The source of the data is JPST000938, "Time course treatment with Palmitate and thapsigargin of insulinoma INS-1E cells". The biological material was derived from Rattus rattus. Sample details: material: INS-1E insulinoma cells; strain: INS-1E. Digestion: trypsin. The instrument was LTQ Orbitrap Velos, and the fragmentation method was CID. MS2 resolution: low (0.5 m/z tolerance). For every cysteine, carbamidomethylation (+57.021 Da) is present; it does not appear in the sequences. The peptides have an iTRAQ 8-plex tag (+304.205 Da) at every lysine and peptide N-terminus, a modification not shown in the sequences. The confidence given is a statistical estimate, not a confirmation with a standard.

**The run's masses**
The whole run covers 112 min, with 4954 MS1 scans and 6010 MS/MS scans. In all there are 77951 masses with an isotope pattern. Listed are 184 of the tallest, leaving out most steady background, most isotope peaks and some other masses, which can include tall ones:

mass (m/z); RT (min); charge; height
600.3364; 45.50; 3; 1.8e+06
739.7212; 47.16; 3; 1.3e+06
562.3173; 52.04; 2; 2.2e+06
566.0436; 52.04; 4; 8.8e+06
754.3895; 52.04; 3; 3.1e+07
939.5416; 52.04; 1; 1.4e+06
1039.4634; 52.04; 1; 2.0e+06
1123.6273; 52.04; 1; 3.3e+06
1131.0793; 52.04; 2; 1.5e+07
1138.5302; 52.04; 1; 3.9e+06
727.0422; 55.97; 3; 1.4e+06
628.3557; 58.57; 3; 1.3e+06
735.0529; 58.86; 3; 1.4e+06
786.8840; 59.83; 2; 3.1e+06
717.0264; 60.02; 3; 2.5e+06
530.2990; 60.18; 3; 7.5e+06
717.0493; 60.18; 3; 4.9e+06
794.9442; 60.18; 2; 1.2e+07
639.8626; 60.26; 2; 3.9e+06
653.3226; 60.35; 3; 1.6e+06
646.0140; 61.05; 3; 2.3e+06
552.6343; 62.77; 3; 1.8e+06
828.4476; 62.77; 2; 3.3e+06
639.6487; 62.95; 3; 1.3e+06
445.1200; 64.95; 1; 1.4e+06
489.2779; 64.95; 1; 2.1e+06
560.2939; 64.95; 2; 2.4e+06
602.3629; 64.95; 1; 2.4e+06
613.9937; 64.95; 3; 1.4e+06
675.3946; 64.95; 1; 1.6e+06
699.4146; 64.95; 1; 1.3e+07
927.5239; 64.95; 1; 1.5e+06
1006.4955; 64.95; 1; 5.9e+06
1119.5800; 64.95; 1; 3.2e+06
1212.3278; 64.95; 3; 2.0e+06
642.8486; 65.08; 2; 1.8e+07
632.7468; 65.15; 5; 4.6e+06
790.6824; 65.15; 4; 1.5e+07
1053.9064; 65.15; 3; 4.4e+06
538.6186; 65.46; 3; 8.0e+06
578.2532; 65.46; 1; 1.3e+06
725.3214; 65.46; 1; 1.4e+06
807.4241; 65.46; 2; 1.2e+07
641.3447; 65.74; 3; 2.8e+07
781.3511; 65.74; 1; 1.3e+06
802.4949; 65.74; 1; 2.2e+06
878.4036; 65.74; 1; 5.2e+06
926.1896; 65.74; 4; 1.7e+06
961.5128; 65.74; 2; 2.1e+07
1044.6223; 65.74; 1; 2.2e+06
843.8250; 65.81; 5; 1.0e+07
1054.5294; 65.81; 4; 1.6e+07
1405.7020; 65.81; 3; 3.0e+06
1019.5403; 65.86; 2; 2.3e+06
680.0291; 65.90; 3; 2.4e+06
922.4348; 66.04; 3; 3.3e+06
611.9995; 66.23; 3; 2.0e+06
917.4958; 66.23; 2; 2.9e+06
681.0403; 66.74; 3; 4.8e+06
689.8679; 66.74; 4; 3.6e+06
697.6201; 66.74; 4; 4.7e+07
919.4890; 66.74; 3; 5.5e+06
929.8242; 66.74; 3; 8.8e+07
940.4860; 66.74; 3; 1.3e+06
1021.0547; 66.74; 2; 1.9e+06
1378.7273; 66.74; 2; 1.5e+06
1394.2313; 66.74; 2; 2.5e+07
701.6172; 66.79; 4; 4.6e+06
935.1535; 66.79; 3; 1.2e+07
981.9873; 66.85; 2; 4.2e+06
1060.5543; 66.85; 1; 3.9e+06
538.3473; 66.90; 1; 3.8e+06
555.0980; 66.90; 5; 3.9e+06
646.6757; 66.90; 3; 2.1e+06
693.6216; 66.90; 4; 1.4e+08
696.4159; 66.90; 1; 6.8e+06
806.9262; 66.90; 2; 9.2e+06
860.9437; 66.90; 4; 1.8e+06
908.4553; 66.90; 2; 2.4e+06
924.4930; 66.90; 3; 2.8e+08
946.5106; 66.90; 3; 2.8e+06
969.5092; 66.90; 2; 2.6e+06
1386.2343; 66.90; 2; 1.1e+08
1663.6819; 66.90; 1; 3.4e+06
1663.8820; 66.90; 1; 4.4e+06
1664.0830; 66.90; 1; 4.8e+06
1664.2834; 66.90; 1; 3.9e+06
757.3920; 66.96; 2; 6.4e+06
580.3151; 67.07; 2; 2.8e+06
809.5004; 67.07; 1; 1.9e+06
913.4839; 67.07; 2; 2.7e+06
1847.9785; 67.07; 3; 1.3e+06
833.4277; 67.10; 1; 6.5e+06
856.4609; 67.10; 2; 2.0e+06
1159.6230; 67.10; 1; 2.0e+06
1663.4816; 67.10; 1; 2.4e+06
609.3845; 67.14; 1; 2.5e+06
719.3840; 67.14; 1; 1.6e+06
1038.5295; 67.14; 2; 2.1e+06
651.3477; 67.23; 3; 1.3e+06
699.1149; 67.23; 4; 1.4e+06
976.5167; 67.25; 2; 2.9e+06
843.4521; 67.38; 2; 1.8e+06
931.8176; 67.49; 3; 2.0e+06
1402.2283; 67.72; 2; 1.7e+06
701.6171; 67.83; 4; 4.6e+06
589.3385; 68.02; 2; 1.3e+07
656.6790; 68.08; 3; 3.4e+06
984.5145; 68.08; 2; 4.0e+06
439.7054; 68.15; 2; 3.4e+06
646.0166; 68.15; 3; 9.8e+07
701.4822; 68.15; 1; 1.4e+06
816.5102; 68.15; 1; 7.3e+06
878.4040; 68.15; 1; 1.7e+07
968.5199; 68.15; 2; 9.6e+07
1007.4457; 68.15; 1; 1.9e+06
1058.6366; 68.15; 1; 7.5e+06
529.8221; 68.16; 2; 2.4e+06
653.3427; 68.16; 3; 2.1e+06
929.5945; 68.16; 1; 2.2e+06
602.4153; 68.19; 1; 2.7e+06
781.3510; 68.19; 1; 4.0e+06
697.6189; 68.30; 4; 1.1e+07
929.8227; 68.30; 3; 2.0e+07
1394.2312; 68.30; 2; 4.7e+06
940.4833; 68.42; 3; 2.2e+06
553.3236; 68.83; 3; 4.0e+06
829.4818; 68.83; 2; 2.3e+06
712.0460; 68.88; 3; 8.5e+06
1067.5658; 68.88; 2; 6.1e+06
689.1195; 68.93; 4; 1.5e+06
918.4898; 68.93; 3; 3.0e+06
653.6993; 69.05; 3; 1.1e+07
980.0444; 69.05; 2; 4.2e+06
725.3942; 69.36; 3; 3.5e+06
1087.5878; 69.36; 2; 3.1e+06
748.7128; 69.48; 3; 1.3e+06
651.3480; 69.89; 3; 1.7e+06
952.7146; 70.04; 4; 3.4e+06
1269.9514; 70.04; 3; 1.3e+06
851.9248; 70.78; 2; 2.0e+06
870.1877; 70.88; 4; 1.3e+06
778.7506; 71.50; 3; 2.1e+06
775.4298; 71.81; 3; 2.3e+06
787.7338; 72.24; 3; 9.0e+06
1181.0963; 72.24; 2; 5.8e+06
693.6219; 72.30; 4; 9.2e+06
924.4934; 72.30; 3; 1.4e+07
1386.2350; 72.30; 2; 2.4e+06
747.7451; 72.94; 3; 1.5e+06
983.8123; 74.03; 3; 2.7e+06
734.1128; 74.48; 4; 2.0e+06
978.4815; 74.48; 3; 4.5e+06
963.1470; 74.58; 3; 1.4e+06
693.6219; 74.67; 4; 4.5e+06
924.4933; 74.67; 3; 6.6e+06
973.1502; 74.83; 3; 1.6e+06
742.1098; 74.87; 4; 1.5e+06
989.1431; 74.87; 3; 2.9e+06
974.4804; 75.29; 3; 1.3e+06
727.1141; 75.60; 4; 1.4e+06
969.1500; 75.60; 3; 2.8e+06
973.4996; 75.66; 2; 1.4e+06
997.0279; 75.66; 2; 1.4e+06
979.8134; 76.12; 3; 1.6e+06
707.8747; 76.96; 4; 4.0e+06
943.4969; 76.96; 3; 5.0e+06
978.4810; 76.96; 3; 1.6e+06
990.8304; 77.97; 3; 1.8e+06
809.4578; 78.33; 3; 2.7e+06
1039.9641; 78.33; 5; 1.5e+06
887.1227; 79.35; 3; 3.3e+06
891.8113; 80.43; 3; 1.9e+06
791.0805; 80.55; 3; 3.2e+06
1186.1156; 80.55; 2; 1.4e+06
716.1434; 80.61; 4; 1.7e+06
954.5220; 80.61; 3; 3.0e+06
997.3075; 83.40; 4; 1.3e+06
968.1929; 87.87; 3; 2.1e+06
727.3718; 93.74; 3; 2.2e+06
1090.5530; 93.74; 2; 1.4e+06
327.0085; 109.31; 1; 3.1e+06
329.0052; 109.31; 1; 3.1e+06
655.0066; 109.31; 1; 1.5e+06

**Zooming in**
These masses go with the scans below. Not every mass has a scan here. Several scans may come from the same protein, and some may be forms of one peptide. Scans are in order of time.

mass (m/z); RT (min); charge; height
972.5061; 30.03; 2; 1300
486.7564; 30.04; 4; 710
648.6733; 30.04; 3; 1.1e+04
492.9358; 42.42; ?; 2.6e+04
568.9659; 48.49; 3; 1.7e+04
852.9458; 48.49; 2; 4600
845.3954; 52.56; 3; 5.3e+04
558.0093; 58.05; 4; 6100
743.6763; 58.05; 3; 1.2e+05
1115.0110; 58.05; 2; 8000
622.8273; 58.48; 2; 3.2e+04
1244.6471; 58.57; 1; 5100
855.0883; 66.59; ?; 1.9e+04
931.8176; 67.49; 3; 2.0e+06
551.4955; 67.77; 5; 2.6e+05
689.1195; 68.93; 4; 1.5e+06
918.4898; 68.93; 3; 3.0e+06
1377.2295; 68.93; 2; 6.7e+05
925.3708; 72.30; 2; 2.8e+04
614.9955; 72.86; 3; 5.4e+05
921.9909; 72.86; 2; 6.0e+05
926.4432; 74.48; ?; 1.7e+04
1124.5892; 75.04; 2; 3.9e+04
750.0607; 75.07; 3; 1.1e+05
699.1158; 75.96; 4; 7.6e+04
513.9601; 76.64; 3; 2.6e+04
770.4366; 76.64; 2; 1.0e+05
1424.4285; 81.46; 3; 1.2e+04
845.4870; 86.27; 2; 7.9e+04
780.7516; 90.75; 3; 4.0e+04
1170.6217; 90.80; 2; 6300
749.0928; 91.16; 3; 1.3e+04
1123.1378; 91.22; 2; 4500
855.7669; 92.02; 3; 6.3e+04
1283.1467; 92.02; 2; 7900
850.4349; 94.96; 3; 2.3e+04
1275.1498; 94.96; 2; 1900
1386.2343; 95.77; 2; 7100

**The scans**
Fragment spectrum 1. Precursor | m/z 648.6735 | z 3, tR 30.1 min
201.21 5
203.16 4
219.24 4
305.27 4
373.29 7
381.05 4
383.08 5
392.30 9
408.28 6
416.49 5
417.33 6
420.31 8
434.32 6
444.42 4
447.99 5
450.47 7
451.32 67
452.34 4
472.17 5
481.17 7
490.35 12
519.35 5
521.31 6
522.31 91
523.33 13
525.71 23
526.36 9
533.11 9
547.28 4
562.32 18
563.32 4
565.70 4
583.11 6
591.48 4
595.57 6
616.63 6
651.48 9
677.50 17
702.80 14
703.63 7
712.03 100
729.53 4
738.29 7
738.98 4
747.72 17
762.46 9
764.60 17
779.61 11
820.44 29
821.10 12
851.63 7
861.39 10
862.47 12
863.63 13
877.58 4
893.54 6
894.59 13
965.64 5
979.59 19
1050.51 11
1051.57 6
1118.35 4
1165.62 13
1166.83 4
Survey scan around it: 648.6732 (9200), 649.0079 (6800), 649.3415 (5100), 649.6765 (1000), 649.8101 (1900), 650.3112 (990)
Call: SGIDSSQADQEAK
Confidence in the match: confident
Protein: Ubiquitin-conjugating enzyme E2, J1 (Ube2j1, A0A8I6A9S4, Rattus norvegicus)
Ions assigned: 712.03 is b11^2+, 522.31 is y2, 451.32 is y1, 525.71 is b8^2+, 979.59 is b7, 562.32 is b3, 747.72 is b12^2+, 764.60 is b5, 677.50 is b4, 523.33 is y2 M+1, 1165.62 is b9, 894.59 is y5, 490.35 is b7^2+, 779.61 is y4, 1050.51 is b8, 762.46 is y4-17, 651.48 is y3, 392.30 is b1, 851.63 is b6, 1051.57 is b8 M+1, 434.32 is y1-17, 447.99 is y5^2+, 965.64 is y6, 452.34 is y1 M+1, 563.32 is b3 M+1, 877.58 is y5-17, 547.28 is y7^2+

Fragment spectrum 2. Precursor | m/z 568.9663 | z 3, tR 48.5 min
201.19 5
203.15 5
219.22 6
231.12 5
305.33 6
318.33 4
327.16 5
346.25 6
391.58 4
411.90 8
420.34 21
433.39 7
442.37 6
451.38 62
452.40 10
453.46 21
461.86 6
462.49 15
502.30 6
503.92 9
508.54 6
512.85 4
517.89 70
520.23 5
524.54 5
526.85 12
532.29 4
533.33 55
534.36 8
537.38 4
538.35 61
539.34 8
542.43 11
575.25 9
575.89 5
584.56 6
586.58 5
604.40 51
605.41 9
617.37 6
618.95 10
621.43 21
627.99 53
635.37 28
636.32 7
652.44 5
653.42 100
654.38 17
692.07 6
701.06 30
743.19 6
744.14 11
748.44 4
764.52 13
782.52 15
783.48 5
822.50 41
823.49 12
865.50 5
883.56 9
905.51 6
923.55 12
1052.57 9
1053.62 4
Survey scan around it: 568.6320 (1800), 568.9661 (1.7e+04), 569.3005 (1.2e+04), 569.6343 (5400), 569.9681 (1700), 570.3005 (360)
Call: DIAW[Dioxidation]TEDSK
Confidence in the match: fairly confident
Protein: WD repeat-containing protein 1 (Wdr1, Q5RKI0, Rattus norvegicus)
Ions assigned: 653.42 is y3, 517.89 is b6-18^2+, 451.38 is y1, 538.35 is y2, 533.33 is b2, 627.99 is b8^2+, 604.40 is b3, 822.50 is b4, 453.46 is b5-18^2+, 420.34 is b1, 654.38 is y3 M+1, 782.52 is y4, 462.49 is b5^2+, 764.52 is y4-18, 526.85 is b6^2+, 823.49 is b4 M+1, 923.55 is b5, 542.43 is y6-18^2+, 618.95 is b8-18^2+, 452.40 is y1 M+1, 883.56 is y5, 605.41 is b3 M+1, 1052.57 is b6, 575.25 is b7-18^2+, 539.34 is y2 M+1, 411.90 is b4^2+, 534.36 is b2 M+1, 584.56 is b7^2+, 442.37 is y5^2+, 905.51 is b5-18, 783.48 is y4 M+1, 865.50 is y5-18, 1053.62 is b6 M+1

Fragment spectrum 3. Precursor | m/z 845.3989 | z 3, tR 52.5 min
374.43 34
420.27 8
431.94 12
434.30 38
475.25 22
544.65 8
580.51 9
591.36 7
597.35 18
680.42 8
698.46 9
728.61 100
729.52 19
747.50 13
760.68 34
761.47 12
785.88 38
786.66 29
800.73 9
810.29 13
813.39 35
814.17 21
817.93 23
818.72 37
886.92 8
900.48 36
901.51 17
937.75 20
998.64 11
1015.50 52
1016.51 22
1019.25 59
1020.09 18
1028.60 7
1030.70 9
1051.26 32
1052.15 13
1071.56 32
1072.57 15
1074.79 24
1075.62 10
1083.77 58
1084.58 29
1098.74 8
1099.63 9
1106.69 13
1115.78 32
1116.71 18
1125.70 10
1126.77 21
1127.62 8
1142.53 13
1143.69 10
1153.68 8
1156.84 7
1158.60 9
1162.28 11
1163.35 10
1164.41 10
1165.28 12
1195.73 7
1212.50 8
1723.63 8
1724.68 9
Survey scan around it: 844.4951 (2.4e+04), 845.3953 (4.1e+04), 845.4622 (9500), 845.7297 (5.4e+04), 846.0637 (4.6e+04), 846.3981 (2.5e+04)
Call: EYTSDDM[Oxidation]NVAPEDRVW[Dioxidation]VR
Confidence in the match: leaning
Protein: Brefeldin A-inhibited guanine nucleotide-exchange protein 1 (Arfgef1, D4A631, Rattus norvegicus), if the peptide is right
Ions assigned: 1015.50 is b6, 434.30 is b1, 900.48 is b5, 374.43 is y5^2+, 760.68 is y12^2+, 1071.56 is y8-17, 1051.26 is y17^2+, 817.93 is y13^2+, 475.25 is y3-17, 1016.51 is b6 M+1, 597.35 is b2, 901.51 is b5 M+1, 1072.57 is y8-17 M+1, 747.50 is y5, 431.94 is y6^2+, 1162.28 is b7, 580.51 is y9^2+, 698.46 is b3, 420.27 is y10^3+, 680.42 is b3-18, 591.36 is y4

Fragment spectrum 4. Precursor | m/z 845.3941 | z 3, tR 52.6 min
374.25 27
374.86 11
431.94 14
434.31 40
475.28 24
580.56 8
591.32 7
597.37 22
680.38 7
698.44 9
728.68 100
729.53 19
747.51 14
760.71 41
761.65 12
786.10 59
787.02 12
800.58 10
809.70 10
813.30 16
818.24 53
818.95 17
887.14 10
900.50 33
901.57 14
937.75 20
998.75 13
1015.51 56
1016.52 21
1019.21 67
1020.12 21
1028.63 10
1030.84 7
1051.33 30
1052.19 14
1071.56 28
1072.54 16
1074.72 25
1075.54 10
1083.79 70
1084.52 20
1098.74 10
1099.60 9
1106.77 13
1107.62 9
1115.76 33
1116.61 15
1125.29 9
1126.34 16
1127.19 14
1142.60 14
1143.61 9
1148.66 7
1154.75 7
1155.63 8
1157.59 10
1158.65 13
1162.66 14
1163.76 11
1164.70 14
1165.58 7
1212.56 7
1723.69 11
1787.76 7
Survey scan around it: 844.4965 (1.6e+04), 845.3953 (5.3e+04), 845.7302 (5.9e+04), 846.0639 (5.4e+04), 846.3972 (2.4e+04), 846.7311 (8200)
Call: EYTSDDM[Oxidation]NVAPEDRVW[Dioxidation]VR
Confidence in the match: leaning
Protein: Brefeldin A-inhibited guanine nucleotide-exchange protein 1 (Arfgef1, D4A631, Rattus norvegicus), if the peptide is right
Ions assigned: 1015.51 is b6, 818.24 is y13^2+, 760.71 is y12^2+, 434.31 is b1, 900.50 is b5, 1051.33 is y17^2+, 1071.56 is y8-17, 374.25 is y5^2+, 475.28 is y3-17, 597.37 is b2, 1016.52 is b6 M+1, 1072.54 is y8-17 M+1, 1142.60 is y9-17, 747.51 is y5, 431.94 is y6^2+, 901.57 is b5 M+1, 1162.66 is b7, 1163.76 is b7 M+1, 1143.61 is y9-17 M+1, 698.44 is b3, 580.56 is y9^2+, 591.32 is y4, 680.38 is b3-18, 1787.76 is b13

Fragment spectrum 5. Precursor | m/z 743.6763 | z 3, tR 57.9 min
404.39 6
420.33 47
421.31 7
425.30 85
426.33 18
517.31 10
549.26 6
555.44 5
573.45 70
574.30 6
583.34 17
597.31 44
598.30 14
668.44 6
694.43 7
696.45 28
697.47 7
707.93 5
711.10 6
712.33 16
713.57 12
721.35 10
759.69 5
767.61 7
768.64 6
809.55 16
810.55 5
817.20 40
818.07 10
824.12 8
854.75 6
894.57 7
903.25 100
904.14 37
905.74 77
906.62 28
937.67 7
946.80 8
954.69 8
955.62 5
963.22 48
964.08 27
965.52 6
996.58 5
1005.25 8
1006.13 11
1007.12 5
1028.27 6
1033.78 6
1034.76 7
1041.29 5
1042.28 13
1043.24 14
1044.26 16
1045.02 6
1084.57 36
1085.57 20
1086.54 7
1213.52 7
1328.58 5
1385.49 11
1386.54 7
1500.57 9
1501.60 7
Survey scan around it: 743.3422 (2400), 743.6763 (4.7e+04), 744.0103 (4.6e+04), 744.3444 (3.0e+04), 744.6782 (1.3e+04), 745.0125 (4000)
Call: DYLLCDYNRDGDSYR
Confidence in the match: confident
Protein: F-actin-capping protein subunit beta (Capzb, Q5XI32, Rattus norvegicus)
Ions assigned: 903.25 is b12^2+, 425.30 is y3, 905.74 is y14^2+, 573.45 is y9^2+, 420.33 is b1, 597.31 is y5, 817.20 is b10^2+, 1084.57 is b6, 696.45 is b3, 1085.57 is b6 M+1, 426.33 is y3 M+1, 583.34 is b2, 712.33 is y6, 809.55 is b4, 598.30 is y5 M+1, 824.12 is y13^2+, 767.61 is y12^2+, 421.31 is b1 M+1, 697.47 is b3 M+1, 1028.27 is b14^2+, 668.44 is a3, 711.10 is y11^2+, 759.69 is b9^2+, 810.55 is b4 M+1, 555.44 is a2

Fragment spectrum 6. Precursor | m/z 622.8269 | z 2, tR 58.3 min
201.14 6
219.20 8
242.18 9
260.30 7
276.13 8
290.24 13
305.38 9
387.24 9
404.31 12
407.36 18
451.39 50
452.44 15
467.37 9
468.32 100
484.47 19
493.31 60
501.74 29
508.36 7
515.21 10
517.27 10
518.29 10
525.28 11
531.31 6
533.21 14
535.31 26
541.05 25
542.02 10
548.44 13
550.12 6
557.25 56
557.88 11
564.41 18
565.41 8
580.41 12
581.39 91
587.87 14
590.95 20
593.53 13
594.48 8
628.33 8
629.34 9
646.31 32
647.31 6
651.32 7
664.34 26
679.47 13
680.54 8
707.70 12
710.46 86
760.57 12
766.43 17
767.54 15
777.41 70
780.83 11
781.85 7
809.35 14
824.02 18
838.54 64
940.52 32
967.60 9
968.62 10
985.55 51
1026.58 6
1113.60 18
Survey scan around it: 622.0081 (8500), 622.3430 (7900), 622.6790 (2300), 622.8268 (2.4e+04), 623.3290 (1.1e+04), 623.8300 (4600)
Call: YLEQM[Oxidation]QI
Confidence in the match: confident
Protein: Amyloid beta precursor like protein 2 (Aplp2, P15943, Rattus norvegicus)
Ions assigned: 468.32 is b1, 581.39 is b2, 710.46 is b3, 777.41 is y6, 838.54 is b4, 985.55 is b5, 664.34 is y5, 535.31 is y4, 407.36 is y3, 1113.60 is b6, 518.29 is y4-17, 967.60 is b5-18, 242.18 is y2-18, 260.30 is y2

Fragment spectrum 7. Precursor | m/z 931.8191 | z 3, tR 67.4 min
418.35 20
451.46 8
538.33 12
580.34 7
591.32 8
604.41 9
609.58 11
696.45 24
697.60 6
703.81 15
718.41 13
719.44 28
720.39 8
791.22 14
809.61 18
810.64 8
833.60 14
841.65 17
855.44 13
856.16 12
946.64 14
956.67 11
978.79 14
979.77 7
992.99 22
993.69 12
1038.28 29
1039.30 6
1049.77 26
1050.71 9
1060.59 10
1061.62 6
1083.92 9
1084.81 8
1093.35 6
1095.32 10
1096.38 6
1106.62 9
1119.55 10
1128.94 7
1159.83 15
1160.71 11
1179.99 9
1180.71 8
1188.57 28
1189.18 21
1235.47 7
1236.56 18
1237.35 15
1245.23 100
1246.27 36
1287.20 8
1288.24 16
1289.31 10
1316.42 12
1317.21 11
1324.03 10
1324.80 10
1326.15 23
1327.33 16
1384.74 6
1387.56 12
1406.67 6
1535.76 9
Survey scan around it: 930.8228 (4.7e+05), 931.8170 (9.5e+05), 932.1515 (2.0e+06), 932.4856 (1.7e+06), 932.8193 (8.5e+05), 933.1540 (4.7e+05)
Call: LGEDNINVVEGNEQFISASK plus a sodium ion in place of a proton (+21.982 Da), site not determined
Confidence in the match: fairly confident
Protein: Serine protease 1 (PRSS1, P00760, Bos taurus), a common contaminant
Ions assigned: 1038.28 is y16^2+, 1188.57 is y19^2+, 719.44 is b4, 1049.77 is b16^2+, 696.45 is y4, 992.99 is b15^2+, 418.35 is b1, 809.61 is y5, 703.81 is y10^2+, 946.64 is b6, 833.60 is b5, 855.44 is b13^2+, 538.33 is y2, 609.58 is y3, 956.67 is y6, 1060.59 is b7, 1535.76 is y11, 604.41 is b3, 451.46 is y1, 720.39 is b4 M+1, 810.64 is y5 M+1, 580.34 is b8^2+, 1128.94 is b18^2+, 1093.35 is b17^2+, 697.60 is y4 M+1, 1406.67 is y10, 1061.62 is b7 M+1

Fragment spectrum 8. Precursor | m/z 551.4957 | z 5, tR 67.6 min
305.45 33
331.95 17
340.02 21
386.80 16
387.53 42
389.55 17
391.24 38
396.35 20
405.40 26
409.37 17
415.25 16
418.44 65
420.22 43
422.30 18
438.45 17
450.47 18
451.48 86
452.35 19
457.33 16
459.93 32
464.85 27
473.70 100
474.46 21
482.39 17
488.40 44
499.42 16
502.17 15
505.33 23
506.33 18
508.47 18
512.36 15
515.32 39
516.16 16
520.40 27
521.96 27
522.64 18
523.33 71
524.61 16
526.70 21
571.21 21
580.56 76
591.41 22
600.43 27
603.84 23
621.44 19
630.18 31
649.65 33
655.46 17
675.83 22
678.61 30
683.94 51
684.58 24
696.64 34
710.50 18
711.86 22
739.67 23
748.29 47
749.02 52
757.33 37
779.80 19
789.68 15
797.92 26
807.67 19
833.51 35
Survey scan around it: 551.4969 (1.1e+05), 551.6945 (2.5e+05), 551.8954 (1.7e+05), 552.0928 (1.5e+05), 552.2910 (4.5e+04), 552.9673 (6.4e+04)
Call: none found

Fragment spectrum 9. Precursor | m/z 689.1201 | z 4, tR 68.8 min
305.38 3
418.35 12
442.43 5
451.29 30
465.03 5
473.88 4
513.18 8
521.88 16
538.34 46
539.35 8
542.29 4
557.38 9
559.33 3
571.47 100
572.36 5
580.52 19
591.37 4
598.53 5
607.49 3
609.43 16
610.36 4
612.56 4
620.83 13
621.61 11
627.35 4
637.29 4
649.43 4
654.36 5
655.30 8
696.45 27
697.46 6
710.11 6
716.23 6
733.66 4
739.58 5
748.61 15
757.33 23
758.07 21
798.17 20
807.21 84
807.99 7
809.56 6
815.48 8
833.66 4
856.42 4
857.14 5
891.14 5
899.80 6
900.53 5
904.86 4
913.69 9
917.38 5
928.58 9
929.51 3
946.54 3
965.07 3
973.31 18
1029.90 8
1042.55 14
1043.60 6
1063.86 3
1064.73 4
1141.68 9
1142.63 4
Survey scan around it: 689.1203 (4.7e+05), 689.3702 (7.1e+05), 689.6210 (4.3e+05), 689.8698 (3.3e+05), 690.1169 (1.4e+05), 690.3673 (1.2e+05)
Compared with scan 7, this peptide measures about 39.98 Da lighter. Shared peaks include scan 7's b1, y1, y2, y3, y4 and y5. Shifted by that mass, divided by the ion's charge: scan 7's b15^2+ to 973.31.
Call: LGED[Dehydrated]NINVVEGNEQFISASK
Confidence in the match: leaning
Could also be: LGE[Dehydrated]DNINVVEGNEQFISASK - doubtful
Localization is not certain.
Protein: Serine protease 1 (PRSS1, P00760, Bos taurus), a common contaminant
Ions assigned (top candidate): 571.47 is b8^2+, 807.21 is y12^2+, 538.34 is y2, 451.29 is y1, 696.45 is y4, 757.33 is y11^2+, 798.17 is y12-18^2+, 973.31 is b15^2+, 609.43 is y3, 521.88 is b7^2+, 748.61 is y11-18^2+, 1042.55 is b7, 418.35 is b1, 913.69 is y14^2+, 1141.68 is b8, 928.58 is b6, 539.35 is y2 M+1, 815.48 is b5, 809.56 is y5, 1043.60 is b7 M+1, 697.46 is y4 M+1, 856.42 is y13^2+, 591.37 is y3-18, 610.36 is y3 M+1, 1142.63 is b8 M+1, 929.51 is b6 M+1

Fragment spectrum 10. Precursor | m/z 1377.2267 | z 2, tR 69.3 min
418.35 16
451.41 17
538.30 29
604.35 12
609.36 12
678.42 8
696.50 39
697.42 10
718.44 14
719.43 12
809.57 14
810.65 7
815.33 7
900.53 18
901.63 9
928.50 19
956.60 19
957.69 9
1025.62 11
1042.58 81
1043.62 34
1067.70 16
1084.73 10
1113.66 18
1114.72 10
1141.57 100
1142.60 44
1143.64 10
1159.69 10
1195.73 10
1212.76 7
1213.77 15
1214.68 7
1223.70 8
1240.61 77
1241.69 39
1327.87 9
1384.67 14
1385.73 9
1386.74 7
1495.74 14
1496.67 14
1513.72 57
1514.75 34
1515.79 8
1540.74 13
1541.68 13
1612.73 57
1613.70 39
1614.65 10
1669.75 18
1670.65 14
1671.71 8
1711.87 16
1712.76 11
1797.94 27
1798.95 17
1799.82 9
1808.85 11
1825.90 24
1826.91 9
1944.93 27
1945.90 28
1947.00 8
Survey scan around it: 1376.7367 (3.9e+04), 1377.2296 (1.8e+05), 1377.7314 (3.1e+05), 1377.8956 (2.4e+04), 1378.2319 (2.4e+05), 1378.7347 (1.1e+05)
Compared with scan 7, this peptide measures about 40.00 Da lighter. Recurring here: scan 7's b1, b3, y1, y2, y3, y4, y5 and y6.
Call: LGED[Dehydrated]NINVVEGNEQFISASK
Confidence in the match: leaning
Protein: Serine protease 1 (PRSS1, P00760, Bos taurus), a common contaminant, if the peptide is right
Ions assigned: 1141.57 is b8, 1042.58 is b7, 1240.61 is b9, 1612.73 is y12, 1513.72 is y11, 1142.60 is b8 M+1, 1241.69 is b9 M+1, 696.50 is y4, 1613.70 is y12 M+1, 1514.75 is y11 M+1, 1043.62 is b7 M+1, 538.30 is y2, 1945.90 is b15 M+1, 1797.94 is b14, 1944.93 is b15, 1825.90 is y14, 928.50 is b6, 956.60 is y6, 1669.75 is b13, 900.53 is a6, 1113.66 is a8, 451.41 is y1, 1798.95 is b14 M+1, 1711.87 is y13, 418.35 is b1, 1213.77 is y8, 809.57 is y5, 1670.65 is b13 M+1, 1495.74 is y11-18, 1384.67 is y10, 1540.74 is b12, 1541.68 is b12 M+1, 604.35 is b3, 609.36 is y3, 1025.62 is b7-17, 1712.76 is y13 M+1, 1808.85 is y14-17, 1084.73 is y7, 697.42 is y4 M+1, 1159.69 is y19-18^2+, 1385.73 is y10 M+1, 957.69 is y6 M+1, 1826.91 is y14 M+1, 1327.87 is y9, 678.42 is y4-18, 1223.70 is b9-17, 1214.68 is y8 M+1, 1212.76 is a9, 810.65 is y5 M+1, 815.33 is b5

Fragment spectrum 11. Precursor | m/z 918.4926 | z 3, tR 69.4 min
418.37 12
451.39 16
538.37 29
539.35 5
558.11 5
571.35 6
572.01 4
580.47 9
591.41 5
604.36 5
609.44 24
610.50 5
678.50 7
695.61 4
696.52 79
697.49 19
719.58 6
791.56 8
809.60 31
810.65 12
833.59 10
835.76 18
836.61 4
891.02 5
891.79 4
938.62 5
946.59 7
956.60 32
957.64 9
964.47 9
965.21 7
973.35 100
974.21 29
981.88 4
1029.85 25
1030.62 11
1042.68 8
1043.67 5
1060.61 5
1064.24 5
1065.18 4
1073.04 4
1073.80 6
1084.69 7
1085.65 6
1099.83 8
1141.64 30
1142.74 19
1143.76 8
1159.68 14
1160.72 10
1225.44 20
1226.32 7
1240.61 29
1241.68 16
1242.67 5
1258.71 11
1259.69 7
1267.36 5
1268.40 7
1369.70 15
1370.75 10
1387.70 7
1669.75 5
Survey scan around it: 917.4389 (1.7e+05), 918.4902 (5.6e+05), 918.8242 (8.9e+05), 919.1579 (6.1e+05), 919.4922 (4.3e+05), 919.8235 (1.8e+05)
Call: LGEDNINVVEGNE[Dehydrated]QFISASK
Confidence in the match: tentative
Could also be: LGEDNINVVE[Dehydrated]GNEQFISASK - tentative
Localization is not certain.
Protein: Serine protease 1 (PRSS1, P00760, Bos taurus), a common contaminant
Ions assigned (top candidate): 973.35 is b15^2+, 696.52 is y4, 956.60 is y6, 809.60 is y5, 1141.64 is b8-18, 538.37 is y2, 1029.85 is b16^2+, 609.44 is y3, 697.49 is y4 M+1, 1142.74 is b8-18 M+1, 835.76 is b13^2+, 451.39 is y1, 1369.70 is b10-18, 1159.68 is b8, 810.65 is y5 M+1, 418.37 is b1, 1258.71 is b9, 1370.75 is b10-18 M+1, 1160.72 is b8 M+1, 833.59 is b5, 957.64 is y6 M+1, 580.47 is b8^2+, 791.56 is y5-18, 1042.68 is b7-18, 946.59 is b6, 1387.70 is b10, 678.50 is y4-18, 1259.69 is b9 M+1, 1084.69 is y7, 719.58 is b4, 1085.65 is y7 M+1, 591.41 is y3-18, 938.62 is y6-18, 1064.24 is b17-18^2+, 604.36 is b3, 1060.61 is b7, 539.35 is y2 M+1, 610.50 is y3 M+1, 1669.75 is b13, 1073.04 is b17^2+

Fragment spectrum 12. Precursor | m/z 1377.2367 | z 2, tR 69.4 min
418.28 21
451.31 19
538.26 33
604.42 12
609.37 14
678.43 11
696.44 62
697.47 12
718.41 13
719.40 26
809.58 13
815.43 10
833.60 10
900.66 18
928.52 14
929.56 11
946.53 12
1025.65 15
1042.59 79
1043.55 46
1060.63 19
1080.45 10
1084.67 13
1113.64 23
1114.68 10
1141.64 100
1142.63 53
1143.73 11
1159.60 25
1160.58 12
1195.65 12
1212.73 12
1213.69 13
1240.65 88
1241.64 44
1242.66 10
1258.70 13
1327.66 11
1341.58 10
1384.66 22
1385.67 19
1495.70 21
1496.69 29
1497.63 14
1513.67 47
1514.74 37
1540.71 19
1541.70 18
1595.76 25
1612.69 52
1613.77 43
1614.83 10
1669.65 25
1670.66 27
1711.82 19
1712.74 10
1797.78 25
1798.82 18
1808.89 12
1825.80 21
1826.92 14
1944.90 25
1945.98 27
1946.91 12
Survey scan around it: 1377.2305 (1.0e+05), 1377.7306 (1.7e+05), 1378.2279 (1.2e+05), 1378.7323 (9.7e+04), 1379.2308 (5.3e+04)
Relative to scan 7, this peptide measures about 39.98 Da lighter. The peaks in common include scan 7's b1, b3, y1, y2, y3, y4 and y5.
Call: LGED[Dehydrated]NINVVEGNEQFISASK
Confidence in the match: leaning
Could also be: LGE[Dehydrated]DNINVVEGNEQFISASK - doubtful
Localization is not certain.
Protein: Serine protease 1 (PRSS1, P00760, Bos taurus), a common contaminant, if the peptide is right
Ions assigned (top candidate): 1141.64 is b8, 1240.65 is b9, 1042.59 is b7, 696.44 is y4, 1142.63 is b8 M+1, 1612.69 is y12, 1513.67 is y11, 1043.55 is b7 M+1, 1241.64 is b9 M+1, 1613.77 is y12 M+1, 1514.74 is y11 M+1, 538.26 is y2, 1496.69 is y11-17, 1670.66 is b13 M+1, 1945.98 is b15 M+1, 1669.65 is b13, 1595.76 is y12-17, 1797.78 is b14, 1944.90 is b15, 1113.64 is a8, 1384.66 is y10, 418.28 is b1, 1495.70 is y11-18, 1825.80 is y14, 1711.82 is y13, 1540.71 is b12, 451.31 is y1, 1385.67 is y10 M+1, 1541.70 is b12 M+1, 1798.82 is b14 M+1, 609.37 is y3, 1826.92 is y14 M+1, 928.52 is b6, 1497.63 is y11-17 M+1, 1213.69 is y8, 809.58 is y5, 1084.67 is y7, 1808.89 is y14-17, 604.42 is b3, 697.47 is y4 M+1, 1195.65 is y8-18, 1327.66 is y9, 678.43 is y4-18, 815.43 is b5, 1712.74 is y13 M+1

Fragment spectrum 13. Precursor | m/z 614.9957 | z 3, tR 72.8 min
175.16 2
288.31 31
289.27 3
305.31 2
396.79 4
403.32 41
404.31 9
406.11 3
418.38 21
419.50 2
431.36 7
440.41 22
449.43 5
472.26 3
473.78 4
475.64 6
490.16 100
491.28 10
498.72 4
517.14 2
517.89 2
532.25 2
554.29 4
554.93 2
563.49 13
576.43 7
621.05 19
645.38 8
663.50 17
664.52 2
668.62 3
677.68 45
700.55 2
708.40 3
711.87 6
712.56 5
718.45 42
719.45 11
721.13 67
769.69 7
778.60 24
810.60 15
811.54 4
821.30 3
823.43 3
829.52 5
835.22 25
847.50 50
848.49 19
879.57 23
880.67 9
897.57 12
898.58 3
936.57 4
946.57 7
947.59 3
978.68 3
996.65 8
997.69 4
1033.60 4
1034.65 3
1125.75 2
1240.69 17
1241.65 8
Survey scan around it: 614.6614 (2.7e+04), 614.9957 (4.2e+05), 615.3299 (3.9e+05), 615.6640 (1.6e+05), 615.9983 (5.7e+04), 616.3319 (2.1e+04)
Call: IGTSFSVEDISDIR
Confidence in the match: confident
Protein: 18S rRNA (pseudouridine(1248)-N1)-methyltransferase (Emg1, A6ILJ1, Rattus norvegicus)
Ions assigned: 490.16 is y4 or b7-18^2+, 721.13 is b11^2+, 847.50 is y7, 677.68 is b10^2+, 718.45 is y6, 403.32 is y3, 288.31 is y2, 835.22 is b13^2+, 778.60 is b12^2+, 879.57 is b6-18, 418.38 is b1, 621.05 is b9^2+, 848.49 is y7 M+1, 1240.69 is b9, 663.50 is b4, 810.60 is b5, 563.49 is b8^2+, 897.57 is b6, 719.45 is y6 M+1, 880.67 is b6-18 M+1, 404.31 is y3 M+1, 996.65 is b7, 645.38 is b4-18, 1241.65 is b9 M+1, 576.43 is b3, 946.57 is y8, 829.52 is y7-18, 1033.60 is y9, 811.54 is b5 M+1, 473.78 is y8^2+, 997.69 is b7 M+1, 668.62 is b10-18^2+, 472.26 is y4-18, 898.58 is b6 M+1, 978.68 is b7-18, 947.59 is y8 M+1, 1034.65 is y9 M+1, 664.52 is b4 M+1, 175.16 is y1, 1125.75 is b8, 419.50 is b1 M+1

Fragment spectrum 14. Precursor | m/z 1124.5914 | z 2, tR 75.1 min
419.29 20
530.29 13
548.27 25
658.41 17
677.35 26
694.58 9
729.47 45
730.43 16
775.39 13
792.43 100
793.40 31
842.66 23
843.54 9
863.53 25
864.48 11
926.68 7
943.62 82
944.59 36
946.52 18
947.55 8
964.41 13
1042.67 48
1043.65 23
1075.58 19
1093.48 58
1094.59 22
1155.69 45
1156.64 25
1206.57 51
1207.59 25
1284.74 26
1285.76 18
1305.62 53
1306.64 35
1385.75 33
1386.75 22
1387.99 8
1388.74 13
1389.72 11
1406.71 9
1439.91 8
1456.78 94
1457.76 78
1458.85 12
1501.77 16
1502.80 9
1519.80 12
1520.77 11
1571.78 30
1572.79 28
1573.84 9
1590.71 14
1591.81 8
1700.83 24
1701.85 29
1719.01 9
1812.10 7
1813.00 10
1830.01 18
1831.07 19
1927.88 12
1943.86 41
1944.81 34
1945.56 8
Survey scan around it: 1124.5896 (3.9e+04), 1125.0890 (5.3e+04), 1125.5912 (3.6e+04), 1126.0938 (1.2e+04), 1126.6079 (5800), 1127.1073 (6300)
Call: NEEDATELVTLAQAVNAR
Confidence in the match: confident
Protein: Ubiquitin-like modifier-activating enzyme 1 (Uba1, Q5U300, Rattus norvegicus)
Ions assigned: 792.43 is b4, 1456.78 is y14, 943.62 is y9, 1457.76 is y14 M+1, 1093.48 is b7, 1305.62 is b9, 1206.57 is b8, 1042.67 is y10, 1155.69 is y11, 729.47 is y7, 944.59 is y9 M+1, 1306.64 is b9 M+1, 1385.75 is y13, 793.40 is b4 M+1, 1571.78 is y15, 1701.85 is b13-17, 1284.74 is y12, 677.35 is b3, 863.53 is b5, 548.27 is b2, 1156.64 is y11 M+1, 1207.59 is b8 M+1, 1700.83 is y16 or b13-18, 1043.65 is y10 M+1, 1094.59 is b7 M+1, 1386.75 is y13 M+1, 419.29 is b1, 1075.58 is b7-18, 1831.07 is y17 M+1, 946.52 is b6-18, 1830.01 is y17, 1285.76 is y12 M+1, 658.41 is y6, 1501.77 is b11-18, 730.43 is y7 M+1, 1590.71 is b12, 530.29 is y5 or b2-18, 1388.74 is b10-18, 775.39 is b4-17, 964.41 is b6, 1519.80 is b11, 864.48 is b5 M+1, 1520.77 is b11 M+1, 1813.00 is y17-17, 1719.01 is b13, 1406.71 is b10, 1591.81 is b12 M+1, 1439.91 is y14-17, 926.68 is y9-17, 1812.10 is y17-18

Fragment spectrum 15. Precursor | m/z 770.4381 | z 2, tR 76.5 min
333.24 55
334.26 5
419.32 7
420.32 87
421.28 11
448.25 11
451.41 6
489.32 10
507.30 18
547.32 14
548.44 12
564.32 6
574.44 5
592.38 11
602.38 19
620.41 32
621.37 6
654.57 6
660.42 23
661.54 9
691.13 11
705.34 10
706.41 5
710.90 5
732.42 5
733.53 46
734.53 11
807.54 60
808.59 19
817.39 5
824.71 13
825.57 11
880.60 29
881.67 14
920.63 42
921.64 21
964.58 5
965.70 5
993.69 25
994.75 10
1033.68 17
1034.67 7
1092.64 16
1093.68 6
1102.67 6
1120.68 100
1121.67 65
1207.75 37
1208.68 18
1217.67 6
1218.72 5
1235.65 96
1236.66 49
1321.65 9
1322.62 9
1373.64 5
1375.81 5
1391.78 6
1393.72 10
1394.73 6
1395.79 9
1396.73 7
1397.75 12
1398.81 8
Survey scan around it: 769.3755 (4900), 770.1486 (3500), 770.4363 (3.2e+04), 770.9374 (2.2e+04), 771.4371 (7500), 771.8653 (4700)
Call: DSLIFLVDASR
Confidence in the match: confident
Protein: X-ray repair cross-complementing protein 6 (G22p1, Q8VIB1, Rattus norvegicus)
Ions assigned: 1120.68 is y10, 420.32 is b1, 1121.67 is y10 M+1, 807.54 is y7, 333.24 is y3, 733.53 is b4, 920.63 is y8, 1207.75 is b8, 620.41 is b3, 880.60 is b5, 993.69 is b6, 660.42 is y6, 921.64 is y8 M+1, 808.59 is y7 M+1, 602.38 is b3-18, 1208.68 is b8 M+1, 507.30 is b2, 1033.68 is y9, 1092.64 is b7, 547.32 is y5, 881.67 is b5 M+1, 592.38 is a3, 734.53 is b4 M+1, 448.25 is y4, 421.28 is b1 M+1, 489.32 is b2-18, 994.75 is b6 M+1, 661.54 is y6 M+1, 1034.67 is y9 M+1, 1093.68 is b7 M+1, 1102.67 is y10-18, 621.37 is b3 M+1

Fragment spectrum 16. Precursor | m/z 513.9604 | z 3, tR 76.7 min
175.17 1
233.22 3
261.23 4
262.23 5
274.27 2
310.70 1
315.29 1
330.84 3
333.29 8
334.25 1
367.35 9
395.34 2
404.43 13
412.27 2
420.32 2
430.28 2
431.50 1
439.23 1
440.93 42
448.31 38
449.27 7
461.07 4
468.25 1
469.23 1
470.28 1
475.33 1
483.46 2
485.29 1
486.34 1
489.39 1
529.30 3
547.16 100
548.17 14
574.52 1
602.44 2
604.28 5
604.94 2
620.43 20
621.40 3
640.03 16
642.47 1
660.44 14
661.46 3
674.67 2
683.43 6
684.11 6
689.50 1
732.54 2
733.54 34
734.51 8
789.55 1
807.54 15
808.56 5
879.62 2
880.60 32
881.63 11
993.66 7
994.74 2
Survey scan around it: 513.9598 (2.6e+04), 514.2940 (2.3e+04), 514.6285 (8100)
Same neutral mass as scan 15, in a different charge state and at about the same time. Recurring here: scan 15's b3, b4, b5, b6, y3, y4, y6 and y7.
Call: DSLIFLVDASR
Confidence in the match: confident
Protein: X-ray repair cross-complementing protein 6 (G22p1, Q8VIB1, Rattus norvegicus)
Ions assigned: 547.16 is b7^2+, 440.93 is b5^2+, 448.31 is y4, 733.54 is b4, 880.60 is b5, 620.43 is b3, 640.03 is b9^2+, 807.54 is y7, 660.44 is y6, 404.43 is y7^2+, 881.63 is b5 M+1, 367.35 is b4^2+, 333.29 is y3, 734.51 is b4 M+1, 993.66 is b6, 449.27 is y4 M+1, 683.43 is b10^2+, 262.23 is y2, 808.56 is y7 M+1, 461.07 is y8^2+, 529.30 is y5-18, 661.46 is y6 M+1, 621.40 is b3 M+1, 330.84 is y6^2+, 430.28 is y4-18, 420.32 is b1, 994.74 is b6 M+1

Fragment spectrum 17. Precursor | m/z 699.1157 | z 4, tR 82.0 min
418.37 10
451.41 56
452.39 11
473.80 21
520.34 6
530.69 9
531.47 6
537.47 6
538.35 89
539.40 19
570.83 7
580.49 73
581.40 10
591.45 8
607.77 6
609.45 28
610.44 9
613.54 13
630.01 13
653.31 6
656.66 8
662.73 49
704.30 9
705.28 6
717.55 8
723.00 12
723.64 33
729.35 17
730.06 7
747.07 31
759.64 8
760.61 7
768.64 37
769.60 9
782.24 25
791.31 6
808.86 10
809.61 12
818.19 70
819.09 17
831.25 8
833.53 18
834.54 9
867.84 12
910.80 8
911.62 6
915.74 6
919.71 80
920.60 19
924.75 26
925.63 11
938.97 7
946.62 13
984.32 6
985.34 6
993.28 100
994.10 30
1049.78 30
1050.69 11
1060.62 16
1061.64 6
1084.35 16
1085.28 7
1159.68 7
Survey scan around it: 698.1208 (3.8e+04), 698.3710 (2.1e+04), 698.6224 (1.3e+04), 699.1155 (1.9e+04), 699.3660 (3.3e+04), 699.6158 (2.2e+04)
The same neutral mass as scan 7, at another charge, but 15 min later. Recurring here: scan 7's b8^2+, b15^2+, b16^2+, y1, y2, y3, y5 and y10^2+.
Call: LGEDNINVVEGNEQFISASK, carrying a sodium ion in place of a proton (+21.982 Da) at an undetermined site
Confidence in the match: fairly confident
Protein: Serine protease 1 (PRSS1, P00760, Bos taurus), a common contaminant
Ions assigned: 993.28 is b15^2+, 538.35 is y2, 919.71 is b14^2+, 580.49 is b8^2+, 818.19 is y12^2+, 451.41 is y1, 768.64 is y11^2+, 1049.78 is b16^2+, 609.45 is y3, 924.75 is y14^2+, 539.40 is y2 M+1, 833.53 is b5, 1060.62 is b7, 946.62 is b6, 630.01 is b9^2+, 867.84 is y13^2+, 809.61 is y5, 723.00 is b11^2+, 452.39 is y1 M+1, 418.37 is b1, 704.30 is y10^2+, 610.44 is y3 M+1, 834.54 is b5 M+1, 591.45 is y3-18, 1159.68 is b8, 1061.64 is b7 M+1, 520.34 is y2-18

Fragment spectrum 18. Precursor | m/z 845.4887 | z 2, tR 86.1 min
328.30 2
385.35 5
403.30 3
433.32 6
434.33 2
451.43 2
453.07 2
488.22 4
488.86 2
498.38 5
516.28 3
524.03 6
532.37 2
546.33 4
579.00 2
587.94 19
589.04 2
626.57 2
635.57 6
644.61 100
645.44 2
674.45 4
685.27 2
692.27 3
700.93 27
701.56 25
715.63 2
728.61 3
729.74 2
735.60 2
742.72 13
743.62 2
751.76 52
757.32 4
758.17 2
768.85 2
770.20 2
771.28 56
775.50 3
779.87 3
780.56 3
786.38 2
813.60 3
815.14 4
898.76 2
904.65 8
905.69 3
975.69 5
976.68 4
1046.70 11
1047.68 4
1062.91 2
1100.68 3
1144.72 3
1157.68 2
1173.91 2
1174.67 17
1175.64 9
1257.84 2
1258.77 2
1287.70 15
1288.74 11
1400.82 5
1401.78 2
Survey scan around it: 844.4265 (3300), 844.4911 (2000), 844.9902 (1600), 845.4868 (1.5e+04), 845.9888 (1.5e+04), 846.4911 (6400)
Call: QIQTEAAQLLTGL
Confidence in the match: confident
Protein: Regulator of microtubule dynamics protein 1 (Rmdn1, Q4G069, Rattus norvegicus)
Ions assigned: 644.61 is y6, 1174.67 is b8, 1287.70 is b9, 1046.70 is b7, 1288.74 is b9 M+1, 1175.64 is b8 M+1, 904.65 is b5, 433.32 is b1, 498.38 is y5-18, 1400.82 is b10, 975.69 is b6, 385.35 is y4-18, 546.33 is b2, 1047.68 is b7 M+1, 674.45 is b3, 976.68 is b6 M+1, 905.69 is b5 M+1, 516.28 is y5, 403.30 is y4, 775.50 is b4, 1144.72 is y11, 786.38 is y8, 626.57 is y6-18, 715.63 is y7, 1401.78 is b10 M+1, 434.33 is b1 M+1, 1257.84 is y12, 645.44 is y6 M+1, 1258.77 is y12 M+1

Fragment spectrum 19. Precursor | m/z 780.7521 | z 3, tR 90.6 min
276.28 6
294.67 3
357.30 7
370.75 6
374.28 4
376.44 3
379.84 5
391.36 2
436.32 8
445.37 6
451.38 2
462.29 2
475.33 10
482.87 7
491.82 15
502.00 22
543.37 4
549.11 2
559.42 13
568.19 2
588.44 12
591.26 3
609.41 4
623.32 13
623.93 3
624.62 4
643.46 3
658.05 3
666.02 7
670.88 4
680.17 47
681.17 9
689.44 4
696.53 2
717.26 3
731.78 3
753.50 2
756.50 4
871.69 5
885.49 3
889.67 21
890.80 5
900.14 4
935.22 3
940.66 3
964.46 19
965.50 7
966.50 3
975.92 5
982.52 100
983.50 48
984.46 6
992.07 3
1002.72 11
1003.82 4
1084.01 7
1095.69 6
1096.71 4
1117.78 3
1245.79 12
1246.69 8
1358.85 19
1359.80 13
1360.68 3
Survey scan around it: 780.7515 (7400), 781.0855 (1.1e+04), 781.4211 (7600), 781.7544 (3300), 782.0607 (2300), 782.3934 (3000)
Call: AVITSLLDQIPEM[Oxidation]FADTR
Confidence in the match: confident
Protein: SEC24 homolog C, COPII coat complex component (Sec24c, A0A0G2K626, Rattus norvegicus)
Ions assigned: 982.52 is y8, 983.50 is y8 M+1, 680.17 is b10^2+, 502.00 is b7^2+, 889.67 is b6, 964.46 is y8-18, 1358.85 is b10, 491.82 is y8^2+, 623.32 is b9^2+, 559.42 is b8^2+, 1359.80 is b10 M+1, 1245.79 is b9, 588.44 is b3, 1002.72 is b7, 475.33 is b2, 1246.69 is b9 M+1, 1095.69 is y9, 276.28 is y2, 871.69 is b6-18, 890.80 is b6 M+1, 689.44 is b4, 1096.71 is y9 M+1, 609.41 is y5, 374.28 is y3-17, 756.50 is y6, 1003.82 is b7 M+1, 1117.78 is b8, 885.49 is y7, 376.44 is b1, 462.29 is y4, 391.36 is y3

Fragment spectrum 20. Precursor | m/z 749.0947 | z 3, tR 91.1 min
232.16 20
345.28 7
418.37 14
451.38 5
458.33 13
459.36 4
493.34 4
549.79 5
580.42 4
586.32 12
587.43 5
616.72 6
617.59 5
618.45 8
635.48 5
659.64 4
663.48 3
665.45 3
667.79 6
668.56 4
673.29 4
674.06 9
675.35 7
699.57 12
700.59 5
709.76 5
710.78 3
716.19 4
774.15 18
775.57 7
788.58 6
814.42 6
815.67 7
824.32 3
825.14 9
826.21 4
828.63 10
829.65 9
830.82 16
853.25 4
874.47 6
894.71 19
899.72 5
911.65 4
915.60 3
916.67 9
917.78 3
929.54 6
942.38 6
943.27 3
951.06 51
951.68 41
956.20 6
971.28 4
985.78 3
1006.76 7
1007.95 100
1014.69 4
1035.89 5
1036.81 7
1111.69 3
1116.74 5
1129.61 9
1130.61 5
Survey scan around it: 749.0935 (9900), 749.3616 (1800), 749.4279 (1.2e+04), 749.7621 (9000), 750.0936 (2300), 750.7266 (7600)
Call: LSIGLQSLDDAELQLLGR
Confidence in the match: confident
Protein: Radical S-adenosyl methionine domain-containing protein (Rsad1, A0A8I6AFK0, Rattus norvegicus)
Ions assigned: 1007.95 is b16^2+, 951.06 is b15^2+, 232.16 is y2, 894.71 is b14^2+, 774.15 is b12^2+, 830.82 is b13^2+, 418.37 is b1, 458.33 is y4, 699.57 is y6, 586.32 is y5, 828.63 is y7, 1129.61 is y10, 916.67 is b6, 674.06 is b10^2+, 618.45 is b3, 345.28 is y3, 788.58 is b5, 814.42 is y15^2+, 700.59 is y6 M+1, 1130.61 is y10 M+1, 587.43 is y5 M+1, 1116.74 is b8, 1014.69 is y9, 459.36 is y4 M+1, 917.78 is b6 M+1

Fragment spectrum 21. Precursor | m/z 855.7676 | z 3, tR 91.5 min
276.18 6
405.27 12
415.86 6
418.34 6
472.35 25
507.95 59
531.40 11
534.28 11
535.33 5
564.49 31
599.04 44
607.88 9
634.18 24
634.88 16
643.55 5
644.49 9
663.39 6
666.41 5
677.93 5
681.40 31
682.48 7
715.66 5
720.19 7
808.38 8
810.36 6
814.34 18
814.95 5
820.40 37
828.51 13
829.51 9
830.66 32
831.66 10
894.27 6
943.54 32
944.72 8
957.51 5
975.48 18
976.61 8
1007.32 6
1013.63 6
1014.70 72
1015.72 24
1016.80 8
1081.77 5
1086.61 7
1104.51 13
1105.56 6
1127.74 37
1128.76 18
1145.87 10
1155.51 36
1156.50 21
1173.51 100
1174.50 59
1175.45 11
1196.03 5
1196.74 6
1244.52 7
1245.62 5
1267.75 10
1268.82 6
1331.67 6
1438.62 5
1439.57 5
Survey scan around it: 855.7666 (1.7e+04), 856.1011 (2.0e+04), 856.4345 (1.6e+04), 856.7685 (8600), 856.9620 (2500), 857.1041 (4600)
Call: LLIADLAISACEFM[Dioxidation]FEETR
Confidence in the match: fairly confident
Protein: Long-chain specific acyl-CoA dehydrogenase, mitochondrial (Acadl, P15650, Rattus norvegicus)
Ions assigned: 1014.70 is b7, 507.95 is b7^2+, 599.04 is b9-18^2+, 1127.74 is b8, 830.66 is b5, 564.49 is b8^2+, 681.40 is y5, 472.35 is b6^2+, 1015.72 is b7 M+1, 1128.76 is b8 M+1, 405.27 is y3, 531.40 is b2, 534.28 is y4, 831.66 is b5 M+1, 1145.87 is b17^2+, 1267.75 is b10-18, 607.88 is b9^2+, 644.49 is b3, 682.48 is y5 M+1, 276.18 is y2, 1268.82 is b10-18 M+1, 418.34 is b1, 663.39 is y5-18, 415.86 is b5^2+, 715.66 is b4, 535.33 is y4 M+1, 1438.62 is y11, 643.55 is b10^2+, 1439.57 is y11 M+1

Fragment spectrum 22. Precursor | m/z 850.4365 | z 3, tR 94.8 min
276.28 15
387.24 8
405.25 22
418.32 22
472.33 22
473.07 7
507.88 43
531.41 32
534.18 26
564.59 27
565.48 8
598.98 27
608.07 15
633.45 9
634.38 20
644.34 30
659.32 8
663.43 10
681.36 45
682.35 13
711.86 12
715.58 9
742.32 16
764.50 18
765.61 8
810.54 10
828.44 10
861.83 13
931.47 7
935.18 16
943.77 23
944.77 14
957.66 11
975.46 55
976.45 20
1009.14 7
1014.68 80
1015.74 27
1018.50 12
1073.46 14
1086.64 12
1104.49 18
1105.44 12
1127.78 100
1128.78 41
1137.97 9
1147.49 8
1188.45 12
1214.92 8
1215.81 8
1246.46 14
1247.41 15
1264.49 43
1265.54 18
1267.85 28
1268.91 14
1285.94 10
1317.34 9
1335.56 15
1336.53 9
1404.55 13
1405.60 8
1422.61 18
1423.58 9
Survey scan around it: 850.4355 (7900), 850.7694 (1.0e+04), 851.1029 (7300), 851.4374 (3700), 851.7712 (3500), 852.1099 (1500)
Against scan 21, the neutral mass is about 15.99 Da lighter. Shared peaks include scan 21's b7^2+, b8, b8^2+, b9^2+, y2, y3, y4 and y5. Shifted by that mass: that scan's y11 to 1422.61.
Call: LLIADLAISACEFM[Oxidation]FEETR
Confidence in the match: confident
Protein: Long-chain specific acyl-CoA dehydrogenase, mitochondrial (Acadl, P15650, Rattus norvegicus)
Ions assigned: 1127.78 is b8, 1014.68 is b7, 975.46 is y7, 681.36 is y5, 507.88 is b7^2+, 1264.49 is y9, 1128.78 is b8 M+1, 531.41 is b2, 1267.85 is b10-18, 1015.74 is b7 M+1, 598.98 is b9-18^2+, 564.59 is b8^2+, 534.18 is y4, 943.77 is b6, 418.32 is b1, 405.25 is y3, 634.38 is b10-18^2+, 976.45 is y7 M+1, 1104.49 is y8, 1422.61 is y11, 1265.54 is y9 M+1, 935.18 is b14^2+, 276.28 is y2, 1335.56 is y10, 608.07 is b9^2+, 1268.91 is b10-18 M+1, 944.77 is b6 M+1, 1404.55 is y11-18, 861.83 is b13^2+, 682.35 is y5 M+1, 711.86 is y11^2+, 1188.45 is b18^2+, 1105.44 is y8 M+1, 663.43 is y5-18, 828.44 is y6, 1285.94 is b10, 1336.53 is y10 M+1, 1423.58 is y11 M+1, 715.58 is b4, 659.32 is y10-18^2+, 387.24 is y3-18, 1214.92 is b9

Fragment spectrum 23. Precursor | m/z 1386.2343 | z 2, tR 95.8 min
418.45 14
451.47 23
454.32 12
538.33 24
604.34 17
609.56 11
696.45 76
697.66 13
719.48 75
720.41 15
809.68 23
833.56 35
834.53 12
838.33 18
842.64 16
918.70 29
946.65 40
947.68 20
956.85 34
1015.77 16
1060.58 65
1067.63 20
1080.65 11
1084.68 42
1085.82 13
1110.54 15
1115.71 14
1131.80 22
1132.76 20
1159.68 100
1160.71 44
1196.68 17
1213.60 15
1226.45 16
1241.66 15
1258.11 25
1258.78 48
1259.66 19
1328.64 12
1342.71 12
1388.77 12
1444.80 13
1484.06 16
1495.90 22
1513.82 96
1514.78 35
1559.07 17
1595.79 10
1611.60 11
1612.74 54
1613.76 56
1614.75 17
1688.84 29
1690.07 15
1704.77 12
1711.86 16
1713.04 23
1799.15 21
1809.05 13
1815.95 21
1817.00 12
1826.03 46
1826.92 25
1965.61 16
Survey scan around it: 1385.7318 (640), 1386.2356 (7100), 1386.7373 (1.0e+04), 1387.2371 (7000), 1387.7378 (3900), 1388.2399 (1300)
Compared with scan 17, this peptide measures about 21.98 Da lighter. Shared peaks include scan 17's b5, b6, b7, b8, y1, y2, y3 and y5.
Call: LGEDNINVVEGNEQFISASK
Confidence in the match: confident
Protein: Serine protease 1 (PRSS1, P00760, Bos taurus), a common contaminant
Ions assigned: 1159.68 is b8, 1513.82 is y11, 696.45 is y4, 719.48 is b4, 1060.58 is b7, 1613.76 is y12 M+1, 1612.74 is y12, 1258.78 is b9, 1826.03 is y14, 1160.71 is b8 M+1, 1084.68 is y7, 946.65 is b6, 1514.78 is y11 M+1, 833.56 is b5, 1826.92 is y14 M+1, 538.33 is y2, 809.68 is y5, 451.47 is y1, 1495.90 is y11-18, 1815.95 is b14, 1067.63 is y7-17, 947.68 is b6 M+1, 1259.66 is b9 M+1, 1196.68 is y8-17, 604.34 is b3, 1711.86 is y13, 720.41 is b4 M+1, 1241.66 is b9-17, 1213.60 is y8, 418.45 is b1, 1444.80 is b11, 1809.05 is y14-17, 1085.82 is y7 M+1, 1817.00 is b14 M+1, 834.53 is b5 M+1, 609.56 is y3, 1595.79 is y12-17

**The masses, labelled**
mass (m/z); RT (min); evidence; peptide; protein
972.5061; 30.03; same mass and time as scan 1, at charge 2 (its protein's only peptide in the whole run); SGIDSSQADQEAK; Ube2j1 (rests on one peptide)
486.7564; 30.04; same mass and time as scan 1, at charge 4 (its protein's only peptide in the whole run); SGIDSSQADQEAK; Ube2j1 (rests on one peptide)
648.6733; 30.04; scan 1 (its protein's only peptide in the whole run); SGIDSSQADQEAK; Ube2j1 (rests on one peptide)
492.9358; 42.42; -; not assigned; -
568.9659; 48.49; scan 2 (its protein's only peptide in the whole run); DIAW[Dioxidation]TEDSK; Wdr1 (rests on one peptide)
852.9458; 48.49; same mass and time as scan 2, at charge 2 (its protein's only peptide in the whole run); DIAW[Dioxidation]TEDSK; Wdr1 (rests on one peptide)
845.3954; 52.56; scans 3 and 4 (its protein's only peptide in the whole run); EYTSDDM[Oxidation]NVAPEDRVW[Dioxidation]VR (uncertain); Arfgef1, if the peptide is right (rests on one peptide)
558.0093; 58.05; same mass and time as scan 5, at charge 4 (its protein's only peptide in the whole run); DYLLCDYNRDGDSYR; Capzb (rests on one peptide)
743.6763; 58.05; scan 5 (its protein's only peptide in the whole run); DYLLCDYNRDGDSYR; Capzb (rests on one peptide)
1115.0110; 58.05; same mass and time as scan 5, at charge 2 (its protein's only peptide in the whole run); DYLLCDYNRDGDSYR; Capzb (rests on one peptide)
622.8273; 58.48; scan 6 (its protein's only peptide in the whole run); YLEQM[Oxidation]QI; Aplp2 (rests on one peptide)
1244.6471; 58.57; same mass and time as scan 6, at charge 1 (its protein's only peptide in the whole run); YLEQM[Oxidation]QI; Aplp2 (rests on one peptide)
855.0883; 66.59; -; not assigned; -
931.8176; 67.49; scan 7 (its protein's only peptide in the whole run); LGEDNINVVEGNEQFISASK plus a sodium ion in place of a proton (+21.982 Da), site not determined; PRSS1 of Bos taurus, a contaminant (rests on one peptide)
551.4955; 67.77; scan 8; not assigned; -
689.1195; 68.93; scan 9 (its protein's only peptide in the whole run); LGED[Dehydrated]NINVVEGNEQFISASK (site uncertain); PRSS1 of Bos taurus, a contaminant (rests on one peptide)
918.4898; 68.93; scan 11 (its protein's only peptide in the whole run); LGEDNINVVEGNE[Dehydrated]QFISASK (site uncertain); PRSS1 of Bos taurus, a contaminant (rests on one peptide)
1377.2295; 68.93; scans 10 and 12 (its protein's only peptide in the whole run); LGED[Dehydrated]NINVVEGNEQFISASK (uncertain); PRSS1 of Bos taurus, a contaminant, if the peptide is right (rests on one peptide)
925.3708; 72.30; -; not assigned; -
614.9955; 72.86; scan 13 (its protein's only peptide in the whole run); IGTSFSVEDISDIR; Emg1 (rests on one peptide)
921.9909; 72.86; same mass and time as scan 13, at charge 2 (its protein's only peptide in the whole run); IGTSFSVEDISDIR; Emg1 (rests on one peptide)
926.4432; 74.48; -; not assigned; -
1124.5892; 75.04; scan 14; NEEDATELVTLAQAVNAR; Uba1
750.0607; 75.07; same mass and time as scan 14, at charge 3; NEEDATELVTLAQAVNAR; Uba1
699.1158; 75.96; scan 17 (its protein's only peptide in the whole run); LGEDNINVVEGNEQFISASK and a sodium ion in place of a proton (+21.982 Da), position not fixed by the fragments; PRSS1 of Bos taurus, a contaminant (rests on one peptide)
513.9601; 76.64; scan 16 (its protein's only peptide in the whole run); DSLIFLVDASR; G22p1 (rests on one peptide)
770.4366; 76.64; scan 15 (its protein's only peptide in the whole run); DSLIFLVDASR; G22p1 (rests on one peptide)
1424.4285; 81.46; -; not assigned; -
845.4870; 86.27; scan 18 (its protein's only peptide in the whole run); QIQTEAAQLLTGL; Rmdn1 (rests on one peptide)
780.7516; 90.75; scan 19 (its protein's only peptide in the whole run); AVITSLLDQIPEM[Oxidation]FADTR; Sec24c (rests on one peptide)
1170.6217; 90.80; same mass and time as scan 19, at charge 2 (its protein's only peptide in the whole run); AVITSLLDQIPEM[Oxidation]FADTR; Sec24c (rests on one peptide)
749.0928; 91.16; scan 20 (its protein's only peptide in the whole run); LSIGLQSLDDAELQLLGR; Rsad1 (rests on one peptide)
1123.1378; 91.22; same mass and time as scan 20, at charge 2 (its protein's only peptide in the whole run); LSIGLQSLDDAELQLLGR; Rsad1 (rests on one peptide)
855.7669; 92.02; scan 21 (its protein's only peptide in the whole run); LLIADLAISACEFM[Dioxidation]FEETR; Acadl (rests on one peptide)
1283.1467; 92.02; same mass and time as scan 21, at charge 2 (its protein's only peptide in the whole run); LLIADLAISACEFM[Dioxidation]FEETR; Acadl (rests on one peptide)
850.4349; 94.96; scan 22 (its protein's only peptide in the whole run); LLIADLAISACEFM[Oxidation]FEETR; Acadl (rests on one peptide)
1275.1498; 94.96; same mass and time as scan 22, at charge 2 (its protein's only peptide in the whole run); LLIADLAISACEFM[Oxidation]FEETR; Acadl (rests on one peptide)
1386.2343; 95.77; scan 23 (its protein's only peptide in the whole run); LGEDNINVVEGNEQFISASK; PRSS1 of Bos taurus, a contaminant (rests on one peptide)